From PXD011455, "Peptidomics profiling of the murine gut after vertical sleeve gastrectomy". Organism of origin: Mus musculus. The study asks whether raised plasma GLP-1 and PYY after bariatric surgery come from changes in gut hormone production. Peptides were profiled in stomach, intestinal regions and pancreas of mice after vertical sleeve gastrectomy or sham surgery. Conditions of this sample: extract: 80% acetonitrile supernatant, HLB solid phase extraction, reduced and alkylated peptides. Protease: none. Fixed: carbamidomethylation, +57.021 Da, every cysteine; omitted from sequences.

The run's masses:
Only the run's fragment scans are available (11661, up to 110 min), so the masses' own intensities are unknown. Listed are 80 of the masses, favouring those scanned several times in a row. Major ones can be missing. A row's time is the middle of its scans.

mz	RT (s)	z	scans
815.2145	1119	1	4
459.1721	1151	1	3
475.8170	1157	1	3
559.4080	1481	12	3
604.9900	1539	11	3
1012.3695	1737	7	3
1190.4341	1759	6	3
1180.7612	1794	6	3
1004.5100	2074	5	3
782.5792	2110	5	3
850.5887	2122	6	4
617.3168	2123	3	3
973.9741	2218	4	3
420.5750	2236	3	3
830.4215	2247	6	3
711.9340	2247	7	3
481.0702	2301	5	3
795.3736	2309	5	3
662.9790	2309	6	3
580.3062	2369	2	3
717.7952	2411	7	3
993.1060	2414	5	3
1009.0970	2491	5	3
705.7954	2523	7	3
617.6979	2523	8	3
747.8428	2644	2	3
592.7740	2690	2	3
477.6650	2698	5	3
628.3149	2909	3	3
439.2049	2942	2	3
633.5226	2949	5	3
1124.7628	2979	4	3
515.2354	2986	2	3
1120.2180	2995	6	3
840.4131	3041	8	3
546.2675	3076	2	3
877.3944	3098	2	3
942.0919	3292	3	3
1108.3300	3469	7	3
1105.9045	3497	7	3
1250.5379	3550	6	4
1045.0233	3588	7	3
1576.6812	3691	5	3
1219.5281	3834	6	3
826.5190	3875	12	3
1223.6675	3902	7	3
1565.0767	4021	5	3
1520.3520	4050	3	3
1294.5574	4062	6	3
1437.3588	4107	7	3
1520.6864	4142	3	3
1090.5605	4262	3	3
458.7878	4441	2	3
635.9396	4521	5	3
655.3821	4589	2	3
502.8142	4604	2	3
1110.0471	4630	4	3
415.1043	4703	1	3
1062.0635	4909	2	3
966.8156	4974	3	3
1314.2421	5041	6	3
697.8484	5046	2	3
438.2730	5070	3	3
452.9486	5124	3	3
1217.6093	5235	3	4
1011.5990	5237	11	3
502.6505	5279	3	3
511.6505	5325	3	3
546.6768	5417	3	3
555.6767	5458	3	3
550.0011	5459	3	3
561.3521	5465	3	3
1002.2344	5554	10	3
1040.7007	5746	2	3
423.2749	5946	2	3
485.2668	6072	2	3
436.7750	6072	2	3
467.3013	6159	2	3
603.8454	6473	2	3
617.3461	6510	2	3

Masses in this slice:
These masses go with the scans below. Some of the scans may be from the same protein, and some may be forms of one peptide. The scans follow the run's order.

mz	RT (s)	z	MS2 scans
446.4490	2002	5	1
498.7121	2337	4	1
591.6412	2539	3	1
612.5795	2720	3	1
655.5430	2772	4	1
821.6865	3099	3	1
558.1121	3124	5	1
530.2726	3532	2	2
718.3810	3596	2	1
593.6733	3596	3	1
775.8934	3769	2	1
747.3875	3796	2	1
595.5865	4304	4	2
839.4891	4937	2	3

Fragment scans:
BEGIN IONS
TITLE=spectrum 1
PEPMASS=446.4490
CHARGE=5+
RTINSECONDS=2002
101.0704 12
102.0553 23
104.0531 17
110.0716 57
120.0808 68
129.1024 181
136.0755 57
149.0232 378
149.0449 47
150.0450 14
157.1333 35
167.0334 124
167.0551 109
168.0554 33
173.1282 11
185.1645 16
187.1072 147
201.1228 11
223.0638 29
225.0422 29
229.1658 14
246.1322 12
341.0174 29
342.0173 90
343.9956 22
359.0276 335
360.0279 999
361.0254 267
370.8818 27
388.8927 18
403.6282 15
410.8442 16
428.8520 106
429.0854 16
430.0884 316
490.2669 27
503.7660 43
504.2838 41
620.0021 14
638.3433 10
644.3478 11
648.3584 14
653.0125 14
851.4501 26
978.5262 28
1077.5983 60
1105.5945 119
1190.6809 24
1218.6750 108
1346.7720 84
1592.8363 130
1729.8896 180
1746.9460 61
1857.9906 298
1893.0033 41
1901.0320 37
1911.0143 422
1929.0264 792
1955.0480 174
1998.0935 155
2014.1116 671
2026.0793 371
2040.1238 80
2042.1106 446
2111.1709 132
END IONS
Ions assigned:
ion	m/z
y_2	187.11
b_8^2	503.77
b_9	1105.59
b_10	1218.68
b_11	1346.77
b_13	1592.84
b_14	1729.89
b_15	1857.99
b_15^3	620.00
b_16	1929.03
b_17	2042.11
b_16-H2O	1911.01
a_2	185.16
a_9	1077.60
a_10	1190.68
a_16	1901.03
a_17	2014.11
imm M	104.05
imm H	110.07
imm Y	136.08
Potential peptides:
* VLSRRACYVIKMDHKAIPA - very high
Source protein: Gastrokine-2 (Gkn2, Q9CQS6)

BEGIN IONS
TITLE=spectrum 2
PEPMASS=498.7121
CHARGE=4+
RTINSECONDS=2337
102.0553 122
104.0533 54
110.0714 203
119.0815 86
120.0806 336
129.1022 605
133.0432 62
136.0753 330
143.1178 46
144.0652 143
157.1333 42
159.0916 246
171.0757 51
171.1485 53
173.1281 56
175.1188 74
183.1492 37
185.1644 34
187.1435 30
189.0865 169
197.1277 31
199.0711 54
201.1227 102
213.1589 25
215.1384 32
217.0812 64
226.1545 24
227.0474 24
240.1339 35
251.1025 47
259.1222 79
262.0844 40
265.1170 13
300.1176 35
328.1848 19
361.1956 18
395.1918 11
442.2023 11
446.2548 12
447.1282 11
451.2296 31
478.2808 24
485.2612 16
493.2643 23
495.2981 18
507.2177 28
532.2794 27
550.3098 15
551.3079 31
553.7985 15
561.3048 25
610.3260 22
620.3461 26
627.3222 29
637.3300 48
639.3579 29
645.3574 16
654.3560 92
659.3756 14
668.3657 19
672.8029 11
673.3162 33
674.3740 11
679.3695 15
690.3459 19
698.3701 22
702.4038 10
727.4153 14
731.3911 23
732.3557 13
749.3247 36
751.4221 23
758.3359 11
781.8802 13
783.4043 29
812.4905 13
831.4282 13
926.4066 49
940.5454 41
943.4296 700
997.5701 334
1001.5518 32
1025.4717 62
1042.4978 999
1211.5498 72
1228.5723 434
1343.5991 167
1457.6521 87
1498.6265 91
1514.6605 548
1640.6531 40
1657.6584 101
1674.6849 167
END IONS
Ions assigned:
ion	m/z
y_1	175.12
y_2	361.20
y_4	654.36
y_5	783.40
y_6	943.43
y_7	1042.50
y_8	1228.57
y_9	1343.60
y_10	1457.65
y_11	1514.66
y_12	1674.68
b_2	217.08
y_4-NH3	637.33
y_6-NH3	926.41
y_7-NH3	1025.47
y_8-NH3	1211.55
y_11-NH3^2	749.32
y_12-NH3	1657.66
b_2-H2O	199.07
b_3-H2O	300.12
a_2	189.09
internal TC	262.08
internal CGND	447.13
imm E	102.06
imm H	110.07
imm C(cam)	133.04
imm W	159.09
Potential peptides:
* DTTCGNDWVCEHRWR - very high
Source protein: Pancreatic alpha-amylase 2a5 (Amy2a5, P00688)

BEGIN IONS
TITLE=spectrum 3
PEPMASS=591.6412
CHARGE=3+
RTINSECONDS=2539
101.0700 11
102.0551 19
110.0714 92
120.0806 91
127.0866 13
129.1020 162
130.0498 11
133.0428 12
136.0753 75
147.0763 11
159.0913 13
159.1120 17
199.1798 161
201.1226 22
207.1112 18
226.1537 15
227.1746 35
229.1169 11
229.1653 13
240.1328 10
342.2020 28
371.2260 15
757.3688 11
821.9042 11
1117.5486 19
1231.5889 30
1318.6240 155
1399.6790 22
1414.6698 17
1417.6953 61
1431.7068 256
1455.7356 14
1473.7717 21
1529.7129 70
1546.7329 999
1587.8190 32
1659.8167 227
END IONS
Ions assigned:
ion	m/z
y_9	1117.55
y_10	1231.59
y_11	1318.62
y_12	1431.71
y_13	1546.73
y_14	1659.82
b_2	227.17
b_3	342.20
y_1-H2O	130.05
y_12-NH3	1414.67
y_13-NH3	1529.71
y_14-NH3^2	821.90
a_2	199.18
internal LS	201.12
internal ID	229.12
imm Q	101.07
imm E	102.06
imm C(cam)	133.04
Potential peptides:
* IIDLSNANRCLQARE - high
Source protein: Major urinary protein 11 (Mup11, P04938) (or a close relative)

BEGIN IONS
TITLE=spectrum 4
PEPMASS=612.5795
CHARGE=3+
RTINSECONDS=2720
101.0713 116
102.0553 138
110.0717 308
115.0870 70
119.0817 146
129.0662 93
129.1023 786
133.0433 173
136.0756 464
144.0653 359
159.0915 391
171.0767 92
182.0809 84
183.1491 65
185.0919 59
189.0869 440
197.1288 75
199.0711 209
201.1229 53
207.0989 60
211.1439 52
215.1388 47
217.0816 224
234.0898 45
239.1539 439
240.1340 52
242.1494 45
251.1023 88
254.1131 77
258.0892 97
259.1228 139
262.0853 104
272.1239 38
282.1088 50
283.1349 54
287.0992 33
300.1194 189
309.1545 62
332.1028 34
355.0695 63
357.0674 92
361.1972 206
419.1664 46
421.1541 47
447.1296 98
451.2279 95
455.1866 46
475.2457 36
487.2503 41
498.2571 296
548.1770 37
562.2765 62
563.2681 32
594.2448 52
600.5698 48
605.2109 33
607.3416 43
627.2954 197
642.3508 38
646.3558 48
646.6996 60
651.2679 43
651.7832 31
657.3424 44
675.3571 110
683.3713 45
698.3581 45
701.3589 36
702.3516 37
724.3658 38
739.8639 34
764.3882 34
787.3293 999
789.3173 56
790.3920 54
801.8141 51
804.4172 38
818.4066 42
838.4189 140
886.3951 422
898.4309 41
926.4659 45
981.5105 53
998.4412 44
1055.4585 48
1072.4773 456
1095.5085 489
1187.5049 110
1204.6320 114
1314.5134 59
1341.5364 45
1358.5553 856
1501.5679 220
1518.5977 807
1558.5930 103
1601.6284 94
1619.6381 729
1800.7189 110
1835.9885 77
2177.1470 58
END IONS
Relative to scan 2, the neutral mass is about 156.10 Da lighter. The peaks in common include scan 2's b_2. Shifted by that mass: scan 2's y_4 to 498.26 (y_3 here), y_5 to 627.30 (y_4 here), y_6 to 787.33 (y_5 here), y_7 to 886.40 (y_6 here), y_8 to 1072.48 (y_7 here).
Ions assigned:
ion	m/z
y_2	361.20
y_3	498.26
y_4	627.30
y_5	787.33
y_6	886.40
y_7	1072.48
y_8	1187.50
y_8^2	594.24
y_9^2	651.27
y_10	1358.56
y_11	1518.60
y_12	1619.64
b_2	217.08
y_7-NH3	1055.46
y_10-NH3	1341.54
y_11-NH3	1501.57
y_12-H2O	1601.63
y_12-NH3^2	801.81
b_2-H2O	199.07
b_3-H2O	300.12
a_2	189.09
internal TC-CO	234.09
internal TC	262.09
internal GND	287.10
internal CGN	332.10
internal CGND	447.13
imm E	102.06
imm H	110.07
imm C(cam)	133.04
imm W	159.09
Potential peptides:
* DTTCGNDWVCEHRW - very high
Source protein: Pancreatic alpha-amylase 2a5 (Amy2a5, P00688)

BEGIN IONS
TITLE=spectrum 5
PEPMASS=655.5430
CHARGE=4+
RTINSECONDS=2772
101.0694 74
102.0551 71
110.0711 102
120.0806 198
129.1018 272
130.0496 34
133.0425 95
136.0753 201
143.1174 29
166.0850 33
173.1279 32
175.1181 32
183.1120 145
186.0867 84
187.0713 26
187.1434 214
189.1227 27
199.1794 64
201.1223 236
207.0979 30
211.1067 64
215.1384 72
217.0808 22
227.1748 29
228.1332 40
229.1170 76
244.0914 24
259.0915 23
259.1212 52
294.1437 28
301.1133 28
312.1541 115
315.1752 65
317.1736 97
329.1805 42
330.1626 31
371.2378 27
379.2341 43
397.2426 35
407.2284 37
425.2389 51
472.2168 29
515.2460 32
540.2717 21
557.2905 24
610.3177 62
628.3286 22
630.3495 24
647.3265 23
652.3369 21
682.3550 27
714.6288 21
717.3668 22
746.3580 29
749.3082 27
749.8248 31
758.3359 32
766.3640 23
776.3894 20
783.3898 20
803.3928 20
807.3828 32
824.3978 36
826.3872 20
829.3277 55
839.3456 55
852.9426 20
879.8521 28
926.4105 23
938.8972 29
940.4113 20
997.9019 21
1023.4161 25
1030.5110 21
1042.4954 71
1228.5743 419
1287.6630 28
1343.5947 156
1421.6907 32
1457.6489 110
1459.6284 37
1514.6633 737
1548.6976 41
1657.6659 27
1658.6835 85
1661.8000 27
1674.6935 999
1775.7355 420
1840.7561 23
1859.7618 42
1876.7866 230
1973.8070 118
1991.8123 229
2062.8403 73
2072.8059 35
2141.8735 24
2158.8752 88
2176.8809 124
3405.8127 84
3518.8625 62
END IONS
Against scan 2, the neutral mass is about 627.32 Da heavier. The peaks in common include that scan's y_1, y_5, y_7, y_8, y_9, y_10, y_11 and y_12.
Ions assigned:
ion	m/z
y_1	175.12
y_5	783.39
y_6^2	472.22
y_7	1042.50
y_8	1228.57
y_9	1343.59
y_10	1457.65
y_11	1514.66
y_12	1674.69
y_13	1775.74
y_14	1876.79
y_14^2	938.90
y_15	1991.81
y_16	2062.84
y_17	2176.88
b_2	229.12
b_3	330.16
b_5	557.29
b_6	628.33
y_5-NH3	766.36
y_12-NH3	1657.67
y_13-NH3^2	879.85
y_14-NH3	1859.76
y_15-H2O	1973.81
y_16-NH3^2	1023.42
y_17-H2O	2158.88
b_2-H2O	211.11
b_3-H2O	312.15
b_4-H2O	425.24
b_6-H2O	610.32
b_8-H2O	826.39
a_1	102.06
a_2	201.12
internal NA	186.09
internal AD	187.07
internal TI-CO	187.14
internal TI	215.14
internal DT	217.08
internal IN	228.13
internal NAD	301.11
internal TIN	329.18
imm H	110.07
imm C(cam)	133.04
Potential peptides:
* EVTINADTTCGNDWVCEHRWR - very high
Source protein: Pancreatic alpha-amylase 2a5 (Amy2a5, P00688)

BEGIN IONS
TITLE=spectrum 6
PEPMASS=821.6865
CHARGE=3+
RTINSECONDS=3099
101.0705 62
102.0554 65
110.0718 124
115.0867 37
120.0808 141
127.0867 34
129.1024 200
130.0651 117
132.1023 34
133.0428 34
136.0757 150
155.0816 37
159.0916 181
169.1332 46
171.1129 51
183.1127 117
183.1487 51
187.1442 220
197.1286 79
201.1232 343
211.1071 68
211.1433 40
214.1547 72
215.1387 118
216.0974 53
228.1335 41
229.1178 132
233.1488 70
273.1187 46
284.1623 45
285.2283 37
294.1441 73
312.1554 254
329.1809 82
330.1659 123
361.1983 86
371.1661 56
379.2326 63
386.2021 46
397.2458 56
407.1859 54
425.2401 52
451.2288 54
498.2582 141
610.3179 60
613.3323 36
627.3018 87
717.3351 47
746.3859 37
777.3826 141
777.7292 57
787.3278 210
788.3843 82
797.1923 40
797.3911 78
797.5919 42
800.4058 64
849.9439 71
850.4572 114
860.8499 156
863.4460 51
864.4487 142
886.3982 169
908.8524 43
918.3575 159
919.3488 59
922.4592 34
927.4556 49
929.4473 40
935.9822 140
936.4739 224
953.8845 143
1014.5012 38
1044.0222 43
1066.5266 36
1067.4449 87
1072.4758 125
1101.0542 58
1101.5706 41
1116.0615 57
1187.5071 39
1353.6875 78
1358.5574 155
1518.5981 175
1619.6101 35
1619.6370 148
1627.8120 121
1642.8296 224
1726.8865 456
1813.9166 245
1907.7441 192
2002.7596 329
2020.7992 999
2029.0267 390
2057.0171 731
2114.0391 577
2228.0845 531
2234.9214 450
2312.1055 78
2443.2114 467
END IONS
Relative to scan 5, this peptide measures about 156.11 Da lighter. Shared peaks include scan 5's b_2 and b_3. Moved by the same mass: that scan's y_7 to 886.40 (y_6 here), y_8 to 1072.48 (y_7 here), y_9 to 1187.51 (y_8 here), y_11 to 1358.56 (y_10 here), y_12 to 1518.60 (y_11 here).
Ions assigned:
ion	m/z
y_2	361.20
y_3	498.26
y_4	627.30
y_5	787.33
y_6	886.40
y_7	1072.48
y_8	1187.51
y_10	1358.56
y_11	1518.60
y_12	1619.64
y_13^2	860.85
y_14^2	918.36
y_15^2	953.88
y_16	2020.80
y_17^2	1067.44
y_18	2234.92
b_2	229.12
b_3	330.17
b_2-H2O	211.11
b_3-H2O	312.16
b_4-H2O	425.24
b_6-H2O	610.32
a_1	102.06
a_2	201.12
internal TIN	329.18
imm H	110.07
imm C(cam)	133.04
imm W	159.09
Potential peptides:
* EVTINADTTCGNDWVCEHRW - very high
Source protein: Pancreatic alpha-amylase 2a5 (Amy2a5, P00688)

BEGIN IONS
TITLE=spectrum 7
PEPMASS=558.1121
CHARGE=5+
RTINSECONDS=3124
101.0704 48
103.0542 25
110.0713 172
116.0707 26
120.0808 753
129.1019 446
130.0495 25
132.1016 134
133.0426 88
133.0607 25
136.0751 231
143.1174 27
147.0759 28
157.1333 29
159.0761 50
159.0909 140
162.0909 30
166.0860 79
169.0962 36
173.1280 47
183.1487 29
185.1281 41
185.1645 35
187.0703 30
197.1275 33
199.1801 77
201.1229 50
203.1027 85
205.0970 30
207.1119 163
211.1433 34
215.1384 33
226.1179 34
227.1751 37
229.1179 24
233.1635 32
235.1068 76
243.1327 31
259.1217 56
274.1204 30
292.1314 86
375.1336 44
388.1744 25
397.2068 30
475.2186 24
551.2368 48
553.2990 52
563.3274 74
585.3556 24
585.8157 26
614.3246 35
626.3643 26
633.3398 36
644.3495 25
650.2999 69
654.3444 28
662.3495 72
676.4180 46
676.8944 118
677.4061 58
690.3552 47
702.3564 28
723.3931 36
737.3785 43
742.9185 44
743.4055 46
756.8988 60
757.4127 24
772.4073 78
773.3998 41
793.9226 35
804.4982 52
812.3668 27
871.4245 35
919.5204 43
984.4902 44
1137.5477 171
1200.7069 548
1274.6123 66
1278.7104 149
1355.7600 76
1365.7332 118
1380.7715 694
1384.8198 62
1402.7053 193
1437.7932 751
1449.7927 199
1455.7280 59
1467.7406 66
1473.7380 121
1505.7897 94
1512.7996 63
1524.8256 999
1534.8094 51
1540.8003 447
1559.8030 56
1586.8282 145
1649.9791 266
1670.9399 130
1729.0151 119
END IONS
Ions assigned:
ion	m/z
y_1	132.10
y_4	563.33
y_5	676.42
y_6	804.50
y_7	919.52
y_10	1200.71
y_12	1384.82
y_14	1649.98
b_3	388.17
b_4	551.24
b_5	650.30
b_9	1137.55
b_10	1274.61
b_11	1402.71
b_12	1473.74
b_12^2	737.38
b_13	1586.83
b_13^2	793.92
b_12-H2O	1455.73
internal PALD	397.21
imm Q	101.07
imm H	110.07
imm F	120.08
imm C(cam)	133.04
imm Y	136.08
Potential peptides:
* RACYVIKMDHKAIPALDKLQRFL - very high
Source protein: Gastrokine-2 (Gkn2, Q9CQS6)

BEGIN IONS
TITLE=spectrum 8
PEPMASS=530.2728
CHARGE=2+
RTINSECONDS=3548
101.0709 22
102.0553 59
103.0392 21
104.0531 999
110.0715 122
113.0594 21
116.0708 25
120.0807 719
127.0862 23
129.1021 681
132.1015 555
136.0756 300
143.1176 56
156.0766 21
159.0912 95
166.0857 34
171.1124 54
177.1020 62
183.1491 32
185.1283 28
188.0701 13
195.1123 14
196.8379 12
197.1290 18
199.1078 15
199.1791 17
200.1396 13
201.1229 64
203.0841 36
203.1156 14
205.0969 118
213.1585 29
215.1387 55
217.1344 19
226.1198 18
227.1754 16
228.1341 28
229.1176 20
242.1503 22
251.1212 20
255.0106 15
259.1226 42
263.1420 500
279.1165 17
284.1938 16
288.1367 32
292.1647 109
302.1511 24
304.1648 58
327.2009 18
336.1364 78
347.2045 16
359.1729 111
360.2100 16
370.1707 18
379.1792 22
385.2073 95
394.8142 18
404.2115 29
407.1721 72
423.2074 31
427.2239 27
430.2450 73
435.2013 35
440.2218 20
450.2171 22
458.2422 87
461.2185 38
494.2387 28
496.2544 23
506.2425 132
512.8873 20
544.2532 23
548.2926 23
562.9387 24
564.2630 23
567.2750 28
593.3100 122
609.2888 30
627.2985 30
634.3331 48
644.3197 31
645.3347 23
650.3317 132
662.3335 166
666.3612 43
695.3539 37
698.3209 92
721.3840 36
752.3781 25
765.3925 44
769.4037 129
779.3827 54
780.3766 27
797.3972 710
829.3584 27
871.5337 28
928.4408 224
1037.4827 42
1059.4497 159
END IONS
Ions assigned:
ion	m/z
y_1	132.10
y_2	263.14
b_2	292.16
b_3	423.21
b_4	494.24
b_5	593.31
b_6	650.33
b_7	797.40
b_8	928.44
y_8-NH3^2	440.22
b_7-H2O	779.38
b_7-NH3	780.38
a_7	769.40
internal AV-CO	143.12
internal AV	171.11
internal GF-CO	177.10
internal MA	203.08
internal GF	205.10
internal AVG	228.13
internal FM-CO	251.12
internal FM	279.12
internal MAV	302.15
internal VGF	304.16
internal GFM	336.14
internal MAVG	359.17
internal KMAV	430.25
internal VGFM	435.20
imm M	104.05
imm F	120.08
imm Y	136.08
Potential peptides:
* YKMAVGFML - high
Source protein: Pancreatic alpha-amylase 2a5 (Amy2a5, P00688) (or a close relative)

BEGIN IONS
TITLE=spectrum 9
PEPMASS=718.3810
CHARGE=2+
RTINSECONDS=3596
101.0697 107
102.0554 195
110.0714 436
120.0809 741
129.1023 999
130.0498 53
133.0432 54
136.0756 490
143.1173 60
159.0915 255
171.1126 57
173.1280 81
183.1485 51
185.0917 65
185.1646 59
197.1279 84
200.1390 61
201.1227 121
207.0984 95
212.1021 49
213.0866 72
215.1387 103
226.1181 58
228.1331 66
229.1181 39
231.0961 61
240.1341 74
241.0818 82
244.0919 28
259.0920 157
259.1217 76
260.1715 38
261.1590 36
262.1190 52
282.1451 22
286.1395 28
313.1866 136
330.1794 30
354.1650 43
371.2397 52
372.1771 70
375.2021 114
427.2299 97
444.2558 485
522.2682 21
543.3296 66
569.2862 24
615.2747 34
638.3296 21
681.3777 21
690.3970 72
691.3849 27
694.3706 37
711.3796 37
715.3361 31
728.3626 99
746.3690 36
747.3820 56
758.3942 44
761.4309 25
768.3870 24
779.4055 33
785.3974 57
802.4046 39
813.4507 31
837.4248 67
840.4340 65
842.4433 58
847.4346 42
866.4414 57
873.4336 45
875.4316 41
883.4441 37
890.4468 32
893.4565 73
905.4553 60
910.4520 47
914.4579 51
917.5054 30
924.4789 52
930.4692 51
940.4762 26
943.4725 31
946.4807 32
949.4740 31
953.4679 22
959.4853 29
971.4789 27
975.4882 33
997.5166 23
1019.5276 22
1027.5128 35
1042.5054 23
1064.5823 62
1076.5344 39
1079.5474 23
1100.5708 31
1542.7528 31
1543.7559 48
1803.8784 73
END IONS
Ions assigned:
ion	m/z
y_2	260.17
y_4	444.26
y_5	543.33
y_6	690.40
y_8	917.51
y_9	1064.58
b_2	259.09
b_3	372.18
b_6	746.37
b_7	893.46
y_3-NH3	330.18
y_4-NH3	427.23
b_2-H2O	241.08
b_3-H2O	354.17
b_5-H2O	615.27
b_6-H2O	728.36
b_7-H2O	875.43
b_8-NH3	975.49
a_1	102.06
a_2	231.10
internal PSK	313.19
internal IFN	375.20
internal FNIF	522.27
imm F	120.08
Potential peptides:
* EEIFNIFVPSKN-[Amidated] - very high
Source protein: Gastrokine-2 (Gkn2, Q9CQS6)

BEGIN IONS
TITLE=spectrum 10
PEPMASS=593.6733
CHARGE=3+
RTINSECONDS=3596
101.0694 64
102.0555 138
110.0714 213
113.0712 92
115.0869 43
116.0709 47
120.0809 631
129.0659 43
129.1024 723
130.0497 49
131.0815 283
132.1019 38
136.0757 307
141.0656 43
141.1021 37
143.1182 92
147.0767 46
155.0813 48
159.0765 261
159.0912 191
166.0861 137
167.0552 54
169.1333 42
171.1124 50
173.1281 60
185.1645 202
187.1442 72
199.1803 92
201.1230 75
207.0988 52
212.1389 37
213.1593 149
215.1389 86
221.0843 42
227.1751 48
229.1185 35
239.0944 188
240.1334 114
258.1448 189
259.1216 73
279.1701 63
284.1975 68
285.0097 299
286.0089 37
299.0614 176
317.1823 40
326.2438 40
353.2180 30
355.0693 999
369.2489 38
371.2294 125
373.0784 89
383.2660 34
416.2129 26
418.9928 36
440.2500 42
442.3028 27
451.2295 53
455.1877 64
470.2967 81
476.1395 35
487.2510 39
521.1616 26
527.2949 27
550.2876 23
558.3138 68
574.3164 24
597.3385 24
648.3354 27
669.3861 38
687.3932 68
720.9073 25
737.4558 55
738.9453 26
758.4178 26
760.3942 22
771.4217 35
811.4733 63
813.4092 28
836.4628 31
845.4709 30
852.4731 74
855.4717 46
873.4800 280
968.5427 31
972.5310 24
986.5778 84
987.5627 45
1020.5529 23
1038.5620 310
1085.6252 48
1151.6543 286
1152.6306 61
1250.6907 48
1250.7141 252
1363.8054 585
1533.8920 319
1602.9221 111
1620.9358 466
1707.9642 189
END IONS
Ions assigned:
ion	m/z
y_1	166.09
y_2	279.17
y_6	737.46
y_8	1038.56
y_9	1151.65
y_10	1250.71
y_11	1363.81
y_12^2	738.95
y_13	1533.89
y_14	1620.94
y_15	1707.96
b_2	159.08
b_5	416.21
y_8-H2O	1020.55
y_14-H2O	1602.92
b_2-H2O	141.07
b_11-H2O	1152.63
a_2	131.08
internal SGI-H2O	240.13
internal SGI	258.14
internal GII	284.20
internal IIV	326.24
internal SGII	371.23
internal GIIV	383.27
imm F	120.08
imm W	159.09
Potential peptides:
* ASSGIIVIWDKKTTIF - very high
Source protein: Mucin-2 (Muc2, Q80Z19)

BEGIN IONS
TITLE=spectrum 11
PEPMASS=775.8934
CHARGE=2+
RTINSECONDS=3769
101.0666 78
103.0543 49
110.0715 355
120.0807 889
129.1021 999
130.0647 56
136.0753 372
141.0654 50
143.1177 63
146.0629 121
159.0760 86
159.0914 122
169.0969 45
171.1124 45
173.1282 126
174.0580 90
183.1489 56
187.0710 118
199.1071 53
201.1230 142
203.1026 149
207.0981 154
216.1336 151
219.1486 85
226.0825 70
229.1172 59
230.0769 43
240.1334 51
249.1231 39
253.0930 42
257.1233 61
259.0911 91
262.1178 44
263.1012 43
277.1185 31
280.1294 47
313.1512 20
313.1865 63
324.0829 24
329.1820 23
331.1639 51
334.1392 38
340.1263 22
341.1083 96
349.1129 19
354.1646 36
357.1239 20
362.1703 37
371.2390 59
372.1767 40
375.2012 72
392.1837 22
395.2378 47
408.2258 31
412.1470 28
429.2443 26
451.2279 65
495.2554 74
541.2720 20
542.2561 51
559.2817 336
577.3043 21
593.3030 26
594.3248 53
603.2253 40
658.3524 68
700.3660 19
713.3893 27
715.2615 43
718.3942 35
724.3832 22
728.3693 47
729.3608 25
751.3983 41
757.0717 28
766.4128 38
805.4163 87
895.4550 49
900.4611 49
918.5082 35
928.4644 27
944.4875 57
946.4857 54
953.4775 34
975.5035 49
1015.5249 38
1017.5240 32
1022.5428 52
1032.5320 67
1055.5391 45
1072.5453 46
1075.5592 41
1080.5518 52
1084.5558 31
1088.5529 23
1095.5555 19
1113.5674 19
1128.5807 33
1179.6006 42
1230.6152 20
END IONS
Relative to scan 9, the neutral mass is about 115.02 Da heavier. Shared peaks include scan 9's b_2 and b_3. Moved by the same mass: that scan's y_2 to 375.20 (y_4 here), y_4 to 559.28 (y_6 here), y_5 to 658.35 (y_7 here), y_6 to 805.42 (y_8 here), y_8 to 1032.53 (y_10 here).
Ions assigned:
ion	m/z
y_4	375.20
y_6	559.28
y_7	658.35
y_8	805.42
y_9	918.51
y_10	1032.53
y_11	1179.60
b_2	259.09
b_3	372.18
y_3-NH3	230.08
y_6-H2O	541.27
y_6-NH3	542.26
y_10-NH3	1015.52
b_3-H2O	354.16
b_6-H2O	728.37
b_9-NH3	1072.55
b_13-H2O^2	729.36
internal PSK	313.19
imm F	120.08
Potential peptides:
* EEIFNIFVPSKNGG - very high
Source protein: Gastrokine-2 (Gkn2, Q9CQS6)

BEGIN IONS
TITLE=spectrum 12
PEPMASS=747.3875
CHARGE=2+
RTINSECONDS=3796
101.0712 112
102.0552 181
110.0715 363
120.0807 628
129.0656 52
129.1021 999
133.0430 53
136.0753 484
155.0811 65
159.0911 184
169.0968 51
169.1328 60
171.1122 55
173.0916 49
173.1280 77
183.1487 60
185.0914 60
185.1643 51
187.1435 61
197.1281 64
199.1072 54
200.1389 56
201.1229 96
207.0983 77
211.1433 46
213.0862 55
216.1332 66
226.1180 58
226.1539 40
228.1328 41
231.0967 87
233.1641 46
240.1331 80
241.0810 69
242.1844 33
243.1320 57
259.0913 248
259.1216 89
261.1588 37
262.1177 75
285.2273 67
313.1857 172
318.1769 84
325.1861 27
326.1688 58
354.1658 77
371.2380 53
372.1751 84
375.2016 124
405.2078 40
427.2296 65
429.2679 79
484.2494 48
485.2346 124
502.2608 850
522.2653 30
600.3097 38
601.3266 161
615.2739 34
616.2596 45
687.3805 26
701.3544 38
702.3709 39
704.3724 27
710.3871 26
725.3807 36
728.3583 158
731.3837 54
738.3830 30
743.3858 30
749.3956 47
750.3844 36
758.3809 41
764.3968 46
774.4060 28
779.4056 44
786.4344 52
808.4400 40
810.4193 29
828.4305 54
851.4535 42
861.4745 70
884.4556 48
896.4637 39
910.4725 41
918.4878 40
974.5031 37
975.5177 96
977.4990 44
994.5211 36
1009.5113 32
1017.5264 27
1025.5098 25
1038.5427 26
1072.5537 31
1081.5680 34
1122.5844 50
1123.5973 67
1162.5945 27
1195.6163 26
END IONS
Compared with scan 11, the neutral mass is about 57.01 Da lighter. The peaks in common include that scan's b_2 and b_3. Shifted by that mass: scan 11's y_6 to 502.26 (y_5 here), y_7 to 601.33 (y_6 here), y_10 to 975.52 (y_9 here), y_11 to 1122.58 (y_10 here).
Ions assigned:
ion	m/z
y_3	318.18
y_4	405.21
y_5	502.26
y_6	601.33
y_8	861.47
y_9	975.52
y_10	1122.58
b_2	259.09
b_3	372.18
y_5-H2O	484.25
y_5-NH3	485.23
b_2-H2O	241.08
b_3-H2O	354.17
b_5-H2O	615.27
b_5-NH3	616.26
b_6-H2O	728.36
b_8-H2O	974.50
b_12-NH3^2	701.35
a_1	102.06
a_2	231.10
precursor-H2O^2	738.38
internal PSK	313.19
internal IFN	375.20
internal PSKN	427.23
internal FNIF	522.27
imm F	120.08
y_10 M+1	1123.60
Potential peptides:
* EEIFNIFVPSKNG - very high
Source protein: Gastrokine-2 (Gkn2, Q9CQS6)

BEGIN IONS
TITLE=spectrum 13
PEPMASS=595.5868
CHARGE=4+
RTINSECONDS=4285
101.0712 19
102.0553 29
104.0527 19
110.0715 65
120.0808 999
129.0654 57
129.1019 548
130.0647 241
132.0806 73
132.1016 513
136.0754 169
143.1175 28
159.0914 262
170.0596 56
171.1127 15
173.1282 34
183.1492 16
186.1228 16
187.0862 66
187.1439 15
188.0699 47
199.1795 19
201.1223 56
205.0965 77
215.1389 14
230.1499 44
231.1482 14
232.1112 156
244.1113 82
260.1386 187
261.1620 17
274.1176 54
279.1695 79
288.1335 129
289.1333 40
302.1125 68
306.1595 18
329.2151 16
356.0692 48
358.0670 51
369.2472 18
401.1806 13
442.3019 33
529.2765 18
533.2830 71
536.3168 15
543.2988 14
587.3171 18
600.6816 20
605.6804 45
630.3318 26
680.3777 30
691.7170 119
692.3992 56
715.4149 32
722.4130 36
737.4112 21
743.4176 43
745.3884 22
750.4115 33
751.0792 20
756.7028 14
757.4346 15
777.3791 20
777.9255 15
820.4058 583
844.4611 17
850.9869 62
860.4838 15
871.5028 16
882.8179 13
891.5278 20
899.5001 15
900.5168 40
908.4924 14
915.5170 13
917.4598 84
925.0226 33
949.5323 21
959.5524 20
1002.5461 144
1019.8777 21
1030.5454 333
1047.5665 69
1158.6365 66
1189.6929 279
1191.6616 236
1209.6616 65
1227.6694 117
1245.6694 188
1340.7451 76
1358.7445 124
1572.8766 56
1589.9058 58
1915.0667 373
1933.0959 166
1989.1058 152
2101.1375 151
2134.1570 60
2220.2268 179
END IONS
Ions assigned:
ion	m/z
y_1	132.10
y_2	279.17
y_7	908.49
b_2	288.13
b_4	543.30
b_6	820.41
b_7	917.46
b_8	1030.55
b_9	1158.64
b_10	1245.67
b_11	1358.74
b_13	1572.88
b_14^2	850.99
b_15^2	900.52
b_15^3	600.68
b_16	1915.07
b_17	2101.14
b_10-H2O	1227.67
b_11-H2O	1340.75
b_13-H2O^2	777.93
b_15-H2O^2	891.53
b_16-NH3^2	949.53
a_2	260.14
a_8	1002.55
internal SL-CO	173.13
internal IT-CO	187.14
internal SL	201.12
internal IT	215.14
internal TK	230.15
internal DW-CO	274.12
internal DW	302.11
internal LKS	329.22
internal VDW	401.18
internal LKSL	442.30
internal KVDW	529.28
internal VRYN	533.28
imm F	120.08
imm Y	136.08
imm W	159.09
Potential peptides:
* TWVRYNPLKSLITKVDWFL - very high
Source protein: Gastrokine-2 (Gkn2, Q9CQS6)

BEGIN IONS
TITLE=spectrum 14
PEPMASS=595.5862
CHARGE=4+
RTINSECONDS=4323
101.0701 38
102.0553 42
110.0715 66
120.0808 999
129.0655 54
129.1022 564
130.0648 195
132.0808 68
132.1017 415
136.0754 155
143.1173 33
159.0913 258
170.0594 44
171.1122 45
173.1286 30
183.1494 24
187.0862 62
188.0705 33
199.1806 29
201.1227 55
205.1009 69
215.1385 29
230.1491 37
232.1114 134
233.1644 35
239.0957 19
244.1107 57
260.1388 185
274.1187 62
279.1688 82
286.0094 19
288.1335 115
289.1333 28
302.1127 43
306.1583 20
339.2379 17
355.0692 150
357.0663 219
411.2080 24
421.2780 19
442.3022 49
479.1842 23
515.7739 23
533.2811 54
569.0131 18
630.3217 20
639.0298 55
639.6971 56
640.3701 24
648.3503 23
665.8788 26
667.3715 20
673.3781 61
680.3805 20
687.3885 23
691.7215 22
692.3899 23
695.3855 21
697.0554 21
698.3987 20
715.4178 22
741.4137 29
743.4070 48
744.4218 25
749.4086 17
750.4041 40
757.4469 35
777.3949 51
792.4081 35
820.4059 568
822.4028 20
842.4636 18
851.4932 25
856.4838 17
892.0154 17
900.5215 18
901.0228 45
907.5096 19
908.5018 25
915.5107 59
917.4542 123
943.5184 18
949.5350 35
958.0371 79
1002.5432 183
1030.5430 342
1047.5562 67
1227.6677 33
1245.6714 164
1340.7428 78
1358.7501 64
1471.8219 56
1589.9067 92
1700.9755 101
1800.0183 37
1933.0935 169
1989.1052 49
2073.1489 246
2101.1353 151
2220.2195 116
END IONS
The same precursor as scan 13. Shared peaks include that scan's b_7, b_8, b_10, b_11, b_15^2, b_17, y_1 and y_2.
Ions assigned:
ion	m/z
y_1	132.10
y_2	279.17
b_2	288.13
b_6	820.41
b_7	917.45
b_8	1030.54
b_8^2	515.77
b_10	1245.67
b_11	1358.75
b_12	1471.82
b_14	1700.98
b_15	1800.02
b_15^2	900.52
b_16^2	958.04
b_16^3	639.03
b_17	2101.14
b_10-H2O	1227.67
b_11-H2O	1340.74
b_14-NH3^2	842.46
b_15-NH3^2	892.02
b_16-NH3^2	949.54
a_2	260.14
a_6	792.41
a_8	1002.54
a_17	2073.15
internal SL-CO	173.13
internal SL	201.12
internal IT	215.14
internal TK	230.15
internal DW-CO	274.12
internal DW	302.11
internal PLK	339.24
internal LKSL	442.30
internal VRYN	533.28
imm F	120.08
imm Y	136.08
imm W	159.09
Potential peptides:
* TWVRYNPLKSLITKVDWFL - very high
Source protein: Gastrokine-2 (Gkn2, Q9CQS6)

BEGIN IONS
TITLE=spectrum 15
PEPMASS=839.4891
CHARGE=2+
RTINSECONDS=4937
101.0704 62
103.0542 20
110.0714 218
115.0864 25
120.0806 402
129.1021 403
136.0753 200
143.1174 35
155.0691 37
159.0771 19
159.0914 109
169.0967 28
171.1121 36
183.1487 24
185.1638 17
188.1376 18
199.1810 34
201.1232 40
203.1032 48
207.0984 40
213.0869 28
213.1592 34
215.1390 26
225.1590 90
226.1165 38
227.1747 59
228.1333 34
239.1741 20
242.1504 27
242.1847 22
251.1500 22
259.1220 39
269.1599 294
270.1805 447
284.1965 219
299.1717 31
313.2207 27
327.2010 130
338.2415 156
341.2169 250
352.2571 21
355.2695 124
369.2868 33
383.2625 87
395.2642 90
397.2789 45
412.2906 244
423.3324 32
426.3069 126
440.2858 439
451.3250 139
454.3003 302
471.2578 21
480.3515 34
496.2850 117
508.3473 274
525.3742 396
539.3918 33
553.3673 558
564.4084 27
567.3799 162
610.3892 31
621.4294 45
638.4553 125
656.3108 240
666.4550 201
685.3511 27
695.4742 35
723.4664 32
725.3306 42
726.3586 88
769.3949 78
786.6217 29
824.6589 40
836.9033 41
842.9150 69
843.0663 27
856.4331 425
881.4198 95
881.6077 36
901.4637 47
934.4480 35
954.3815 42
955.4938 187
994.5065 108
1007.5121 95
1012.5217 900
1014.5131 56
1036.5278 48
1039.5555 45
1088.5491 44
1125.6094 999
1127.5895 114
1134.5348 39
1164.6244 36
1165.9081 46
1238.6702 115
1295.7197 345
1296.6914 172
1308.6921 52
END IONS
Ions assigned:
ion	m/z
y_2	269.16
y_5	496.29
y_6	656.31
y_7	769.39
y_8	856.43
y_9	955.49
y_10	1012.52
y_11	1125.61
y_12	1238.67
y_13	1295.72
b_3	270.18
b_4	383.26
b_5	440.29
b_6	553.37
b_7	666.46
b_8	723.47
y_2-H2O	251.15
y_10-H2O	994.51
a_2	129.10
a_3	242.18
a_4	355.27
a_5	412.29
a_6	525.37
a_7	638.46
a_8	695.47
internal GL-CO	143.12
internal GL	171.11
internal LL-CO	199.18
internal SI	201.12
internal LL	227.17
internal GGI	228.13
internal GLL	284.20
internal GLLG	341.22
internal LLGI	397.28
imm H	110.07
Potential peptides:
* VGLLGILGVSICGGIHL - very high
Source protein: Gastrokine-2 (Gkn2, Q9CQS6)

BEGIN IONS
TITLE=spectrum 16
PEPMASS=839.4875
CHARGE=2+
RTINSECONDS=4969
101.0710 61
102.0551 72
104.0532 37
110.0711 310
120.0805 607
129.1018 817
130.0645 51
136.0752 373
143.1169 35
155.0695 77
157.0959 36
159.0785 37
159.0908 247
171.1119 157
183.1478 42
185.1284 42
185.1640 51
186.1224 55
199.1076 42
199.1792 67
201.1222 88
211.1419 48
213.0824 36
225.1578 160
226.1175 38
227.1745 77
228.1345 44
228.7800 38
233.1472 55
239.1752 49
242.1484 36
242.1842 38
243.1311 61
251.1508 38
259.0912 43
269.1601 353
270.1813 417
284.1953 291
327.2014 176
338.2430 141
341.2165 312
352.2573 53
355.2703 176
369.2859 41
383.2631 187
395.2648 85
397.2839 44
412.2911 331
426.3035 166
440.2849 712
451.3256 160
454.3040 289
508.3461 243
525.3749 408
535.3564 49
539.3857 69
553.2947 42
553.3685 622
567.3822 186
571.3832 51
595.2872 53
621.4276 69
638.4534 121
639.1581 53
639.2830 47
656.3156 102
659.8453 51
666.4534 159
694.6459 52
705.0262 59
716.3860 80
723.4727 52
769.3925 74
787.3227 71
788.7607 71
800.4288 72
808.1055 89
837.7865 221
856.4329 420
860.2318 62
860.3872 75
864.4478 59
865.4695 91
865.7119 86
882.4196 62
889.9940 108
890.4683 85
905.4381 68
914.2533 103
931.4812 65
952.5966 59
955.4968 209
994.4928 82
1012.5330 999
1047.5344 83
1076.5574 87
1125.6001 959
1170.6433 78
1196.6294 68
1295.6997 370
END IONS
The same precursor as scan 15. Recurring here: scan 15's y_2, y_6, y_7, y_8, y_9, y_10, y_11 and y_13.
Ions assigned:
ion	m/z
y_2	269.16
y_6	656.32
y_7	769.39
y_8	856.43
y_9	955.50
y_10	1012.53
y_11	1125.60
y_13	1295.70
b_2	157.10
b_3	270.18
b_4	383.26
b_5	440.28
b_6	553.37
b_7	666.45
b_8	723.47
y_2-H2O	251.15
b_6-H2O	535.36
a_2	129.10
a_3	242.18
a_4	355.27
a_5	412.29
a_6	525.37
a_7	638.45
internal GL-CO	143.12
internal GL	171.11
internal LL-CO	199.18
internal SI	201.12
internal LL	227.17
internal GGI	228.13
internal GLL	284.20
internal GLLG	341.22
imm H	110.07
Potential peptides:
* VGLLGILGVSICGGIHL - very high
Source protein: Gastrokine-2 (Gkn2, Q9CQS6)

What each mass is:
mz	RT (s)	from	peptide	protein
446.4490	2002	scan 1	VLSRRACYVIKMDHKAIPA	Gkn2
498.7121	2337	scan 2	DTTCGNDWVCEHRWR	Amy2a5
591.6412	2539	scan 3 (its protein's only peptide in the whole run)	IIDLSNANRCLQARE	Mup11 (or a close relative) (rests on one peptide)
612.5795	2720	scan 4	DTTCGNDWVCEHRW	Amy2a5
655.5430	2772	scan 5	EVTINADTTCGNDWVCEHRWR	Amy2a5
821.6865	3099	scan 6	EVTINADTTCGNDWVCEHRW	Amy2a5
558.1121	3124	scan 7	RACYVIKMDHKAIPALDKLQRFL	Gkn2
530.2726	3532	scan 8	YKMAVGFML	Amy2a5 (or a close relative)
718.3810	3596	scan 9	EEIFNIFVPSKN-[Amidated]	Gkn2
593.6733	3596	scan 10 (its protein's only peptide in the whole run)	ASSGIIVIWDKKTTIF	Muc2 (rests on one peptide)
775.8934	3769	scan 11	EEIFNIFVPSKNGG	Gkn2
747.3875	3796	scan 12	EEIFNIFVPSKNG	Gkn2
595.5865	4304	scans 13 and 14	TWVRYNPLKSLITKVDWFL	Gkn2
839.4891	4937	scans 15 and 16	VGLLGILGVSICGGIHL	Gkn2

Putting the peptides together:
- Scans 1, 7, 9, 11, 12, 13, 14, 15 and 16: 7 peptides of Gastrokine-2 (Gkn2, Q9CQS6). These scans cover residues 21-34, 75-101, 116-134 and 168-184 of its 184 residues.
- Scans 2, 4, 5, 6 and 8: 5 peptides of Pancreatic alpha-amylase 2a5 (Amy2a5, P00688). These scans cover residues 333-341 and 381-401 of its 508 residues. 1 of the peptides could also come from a close relative.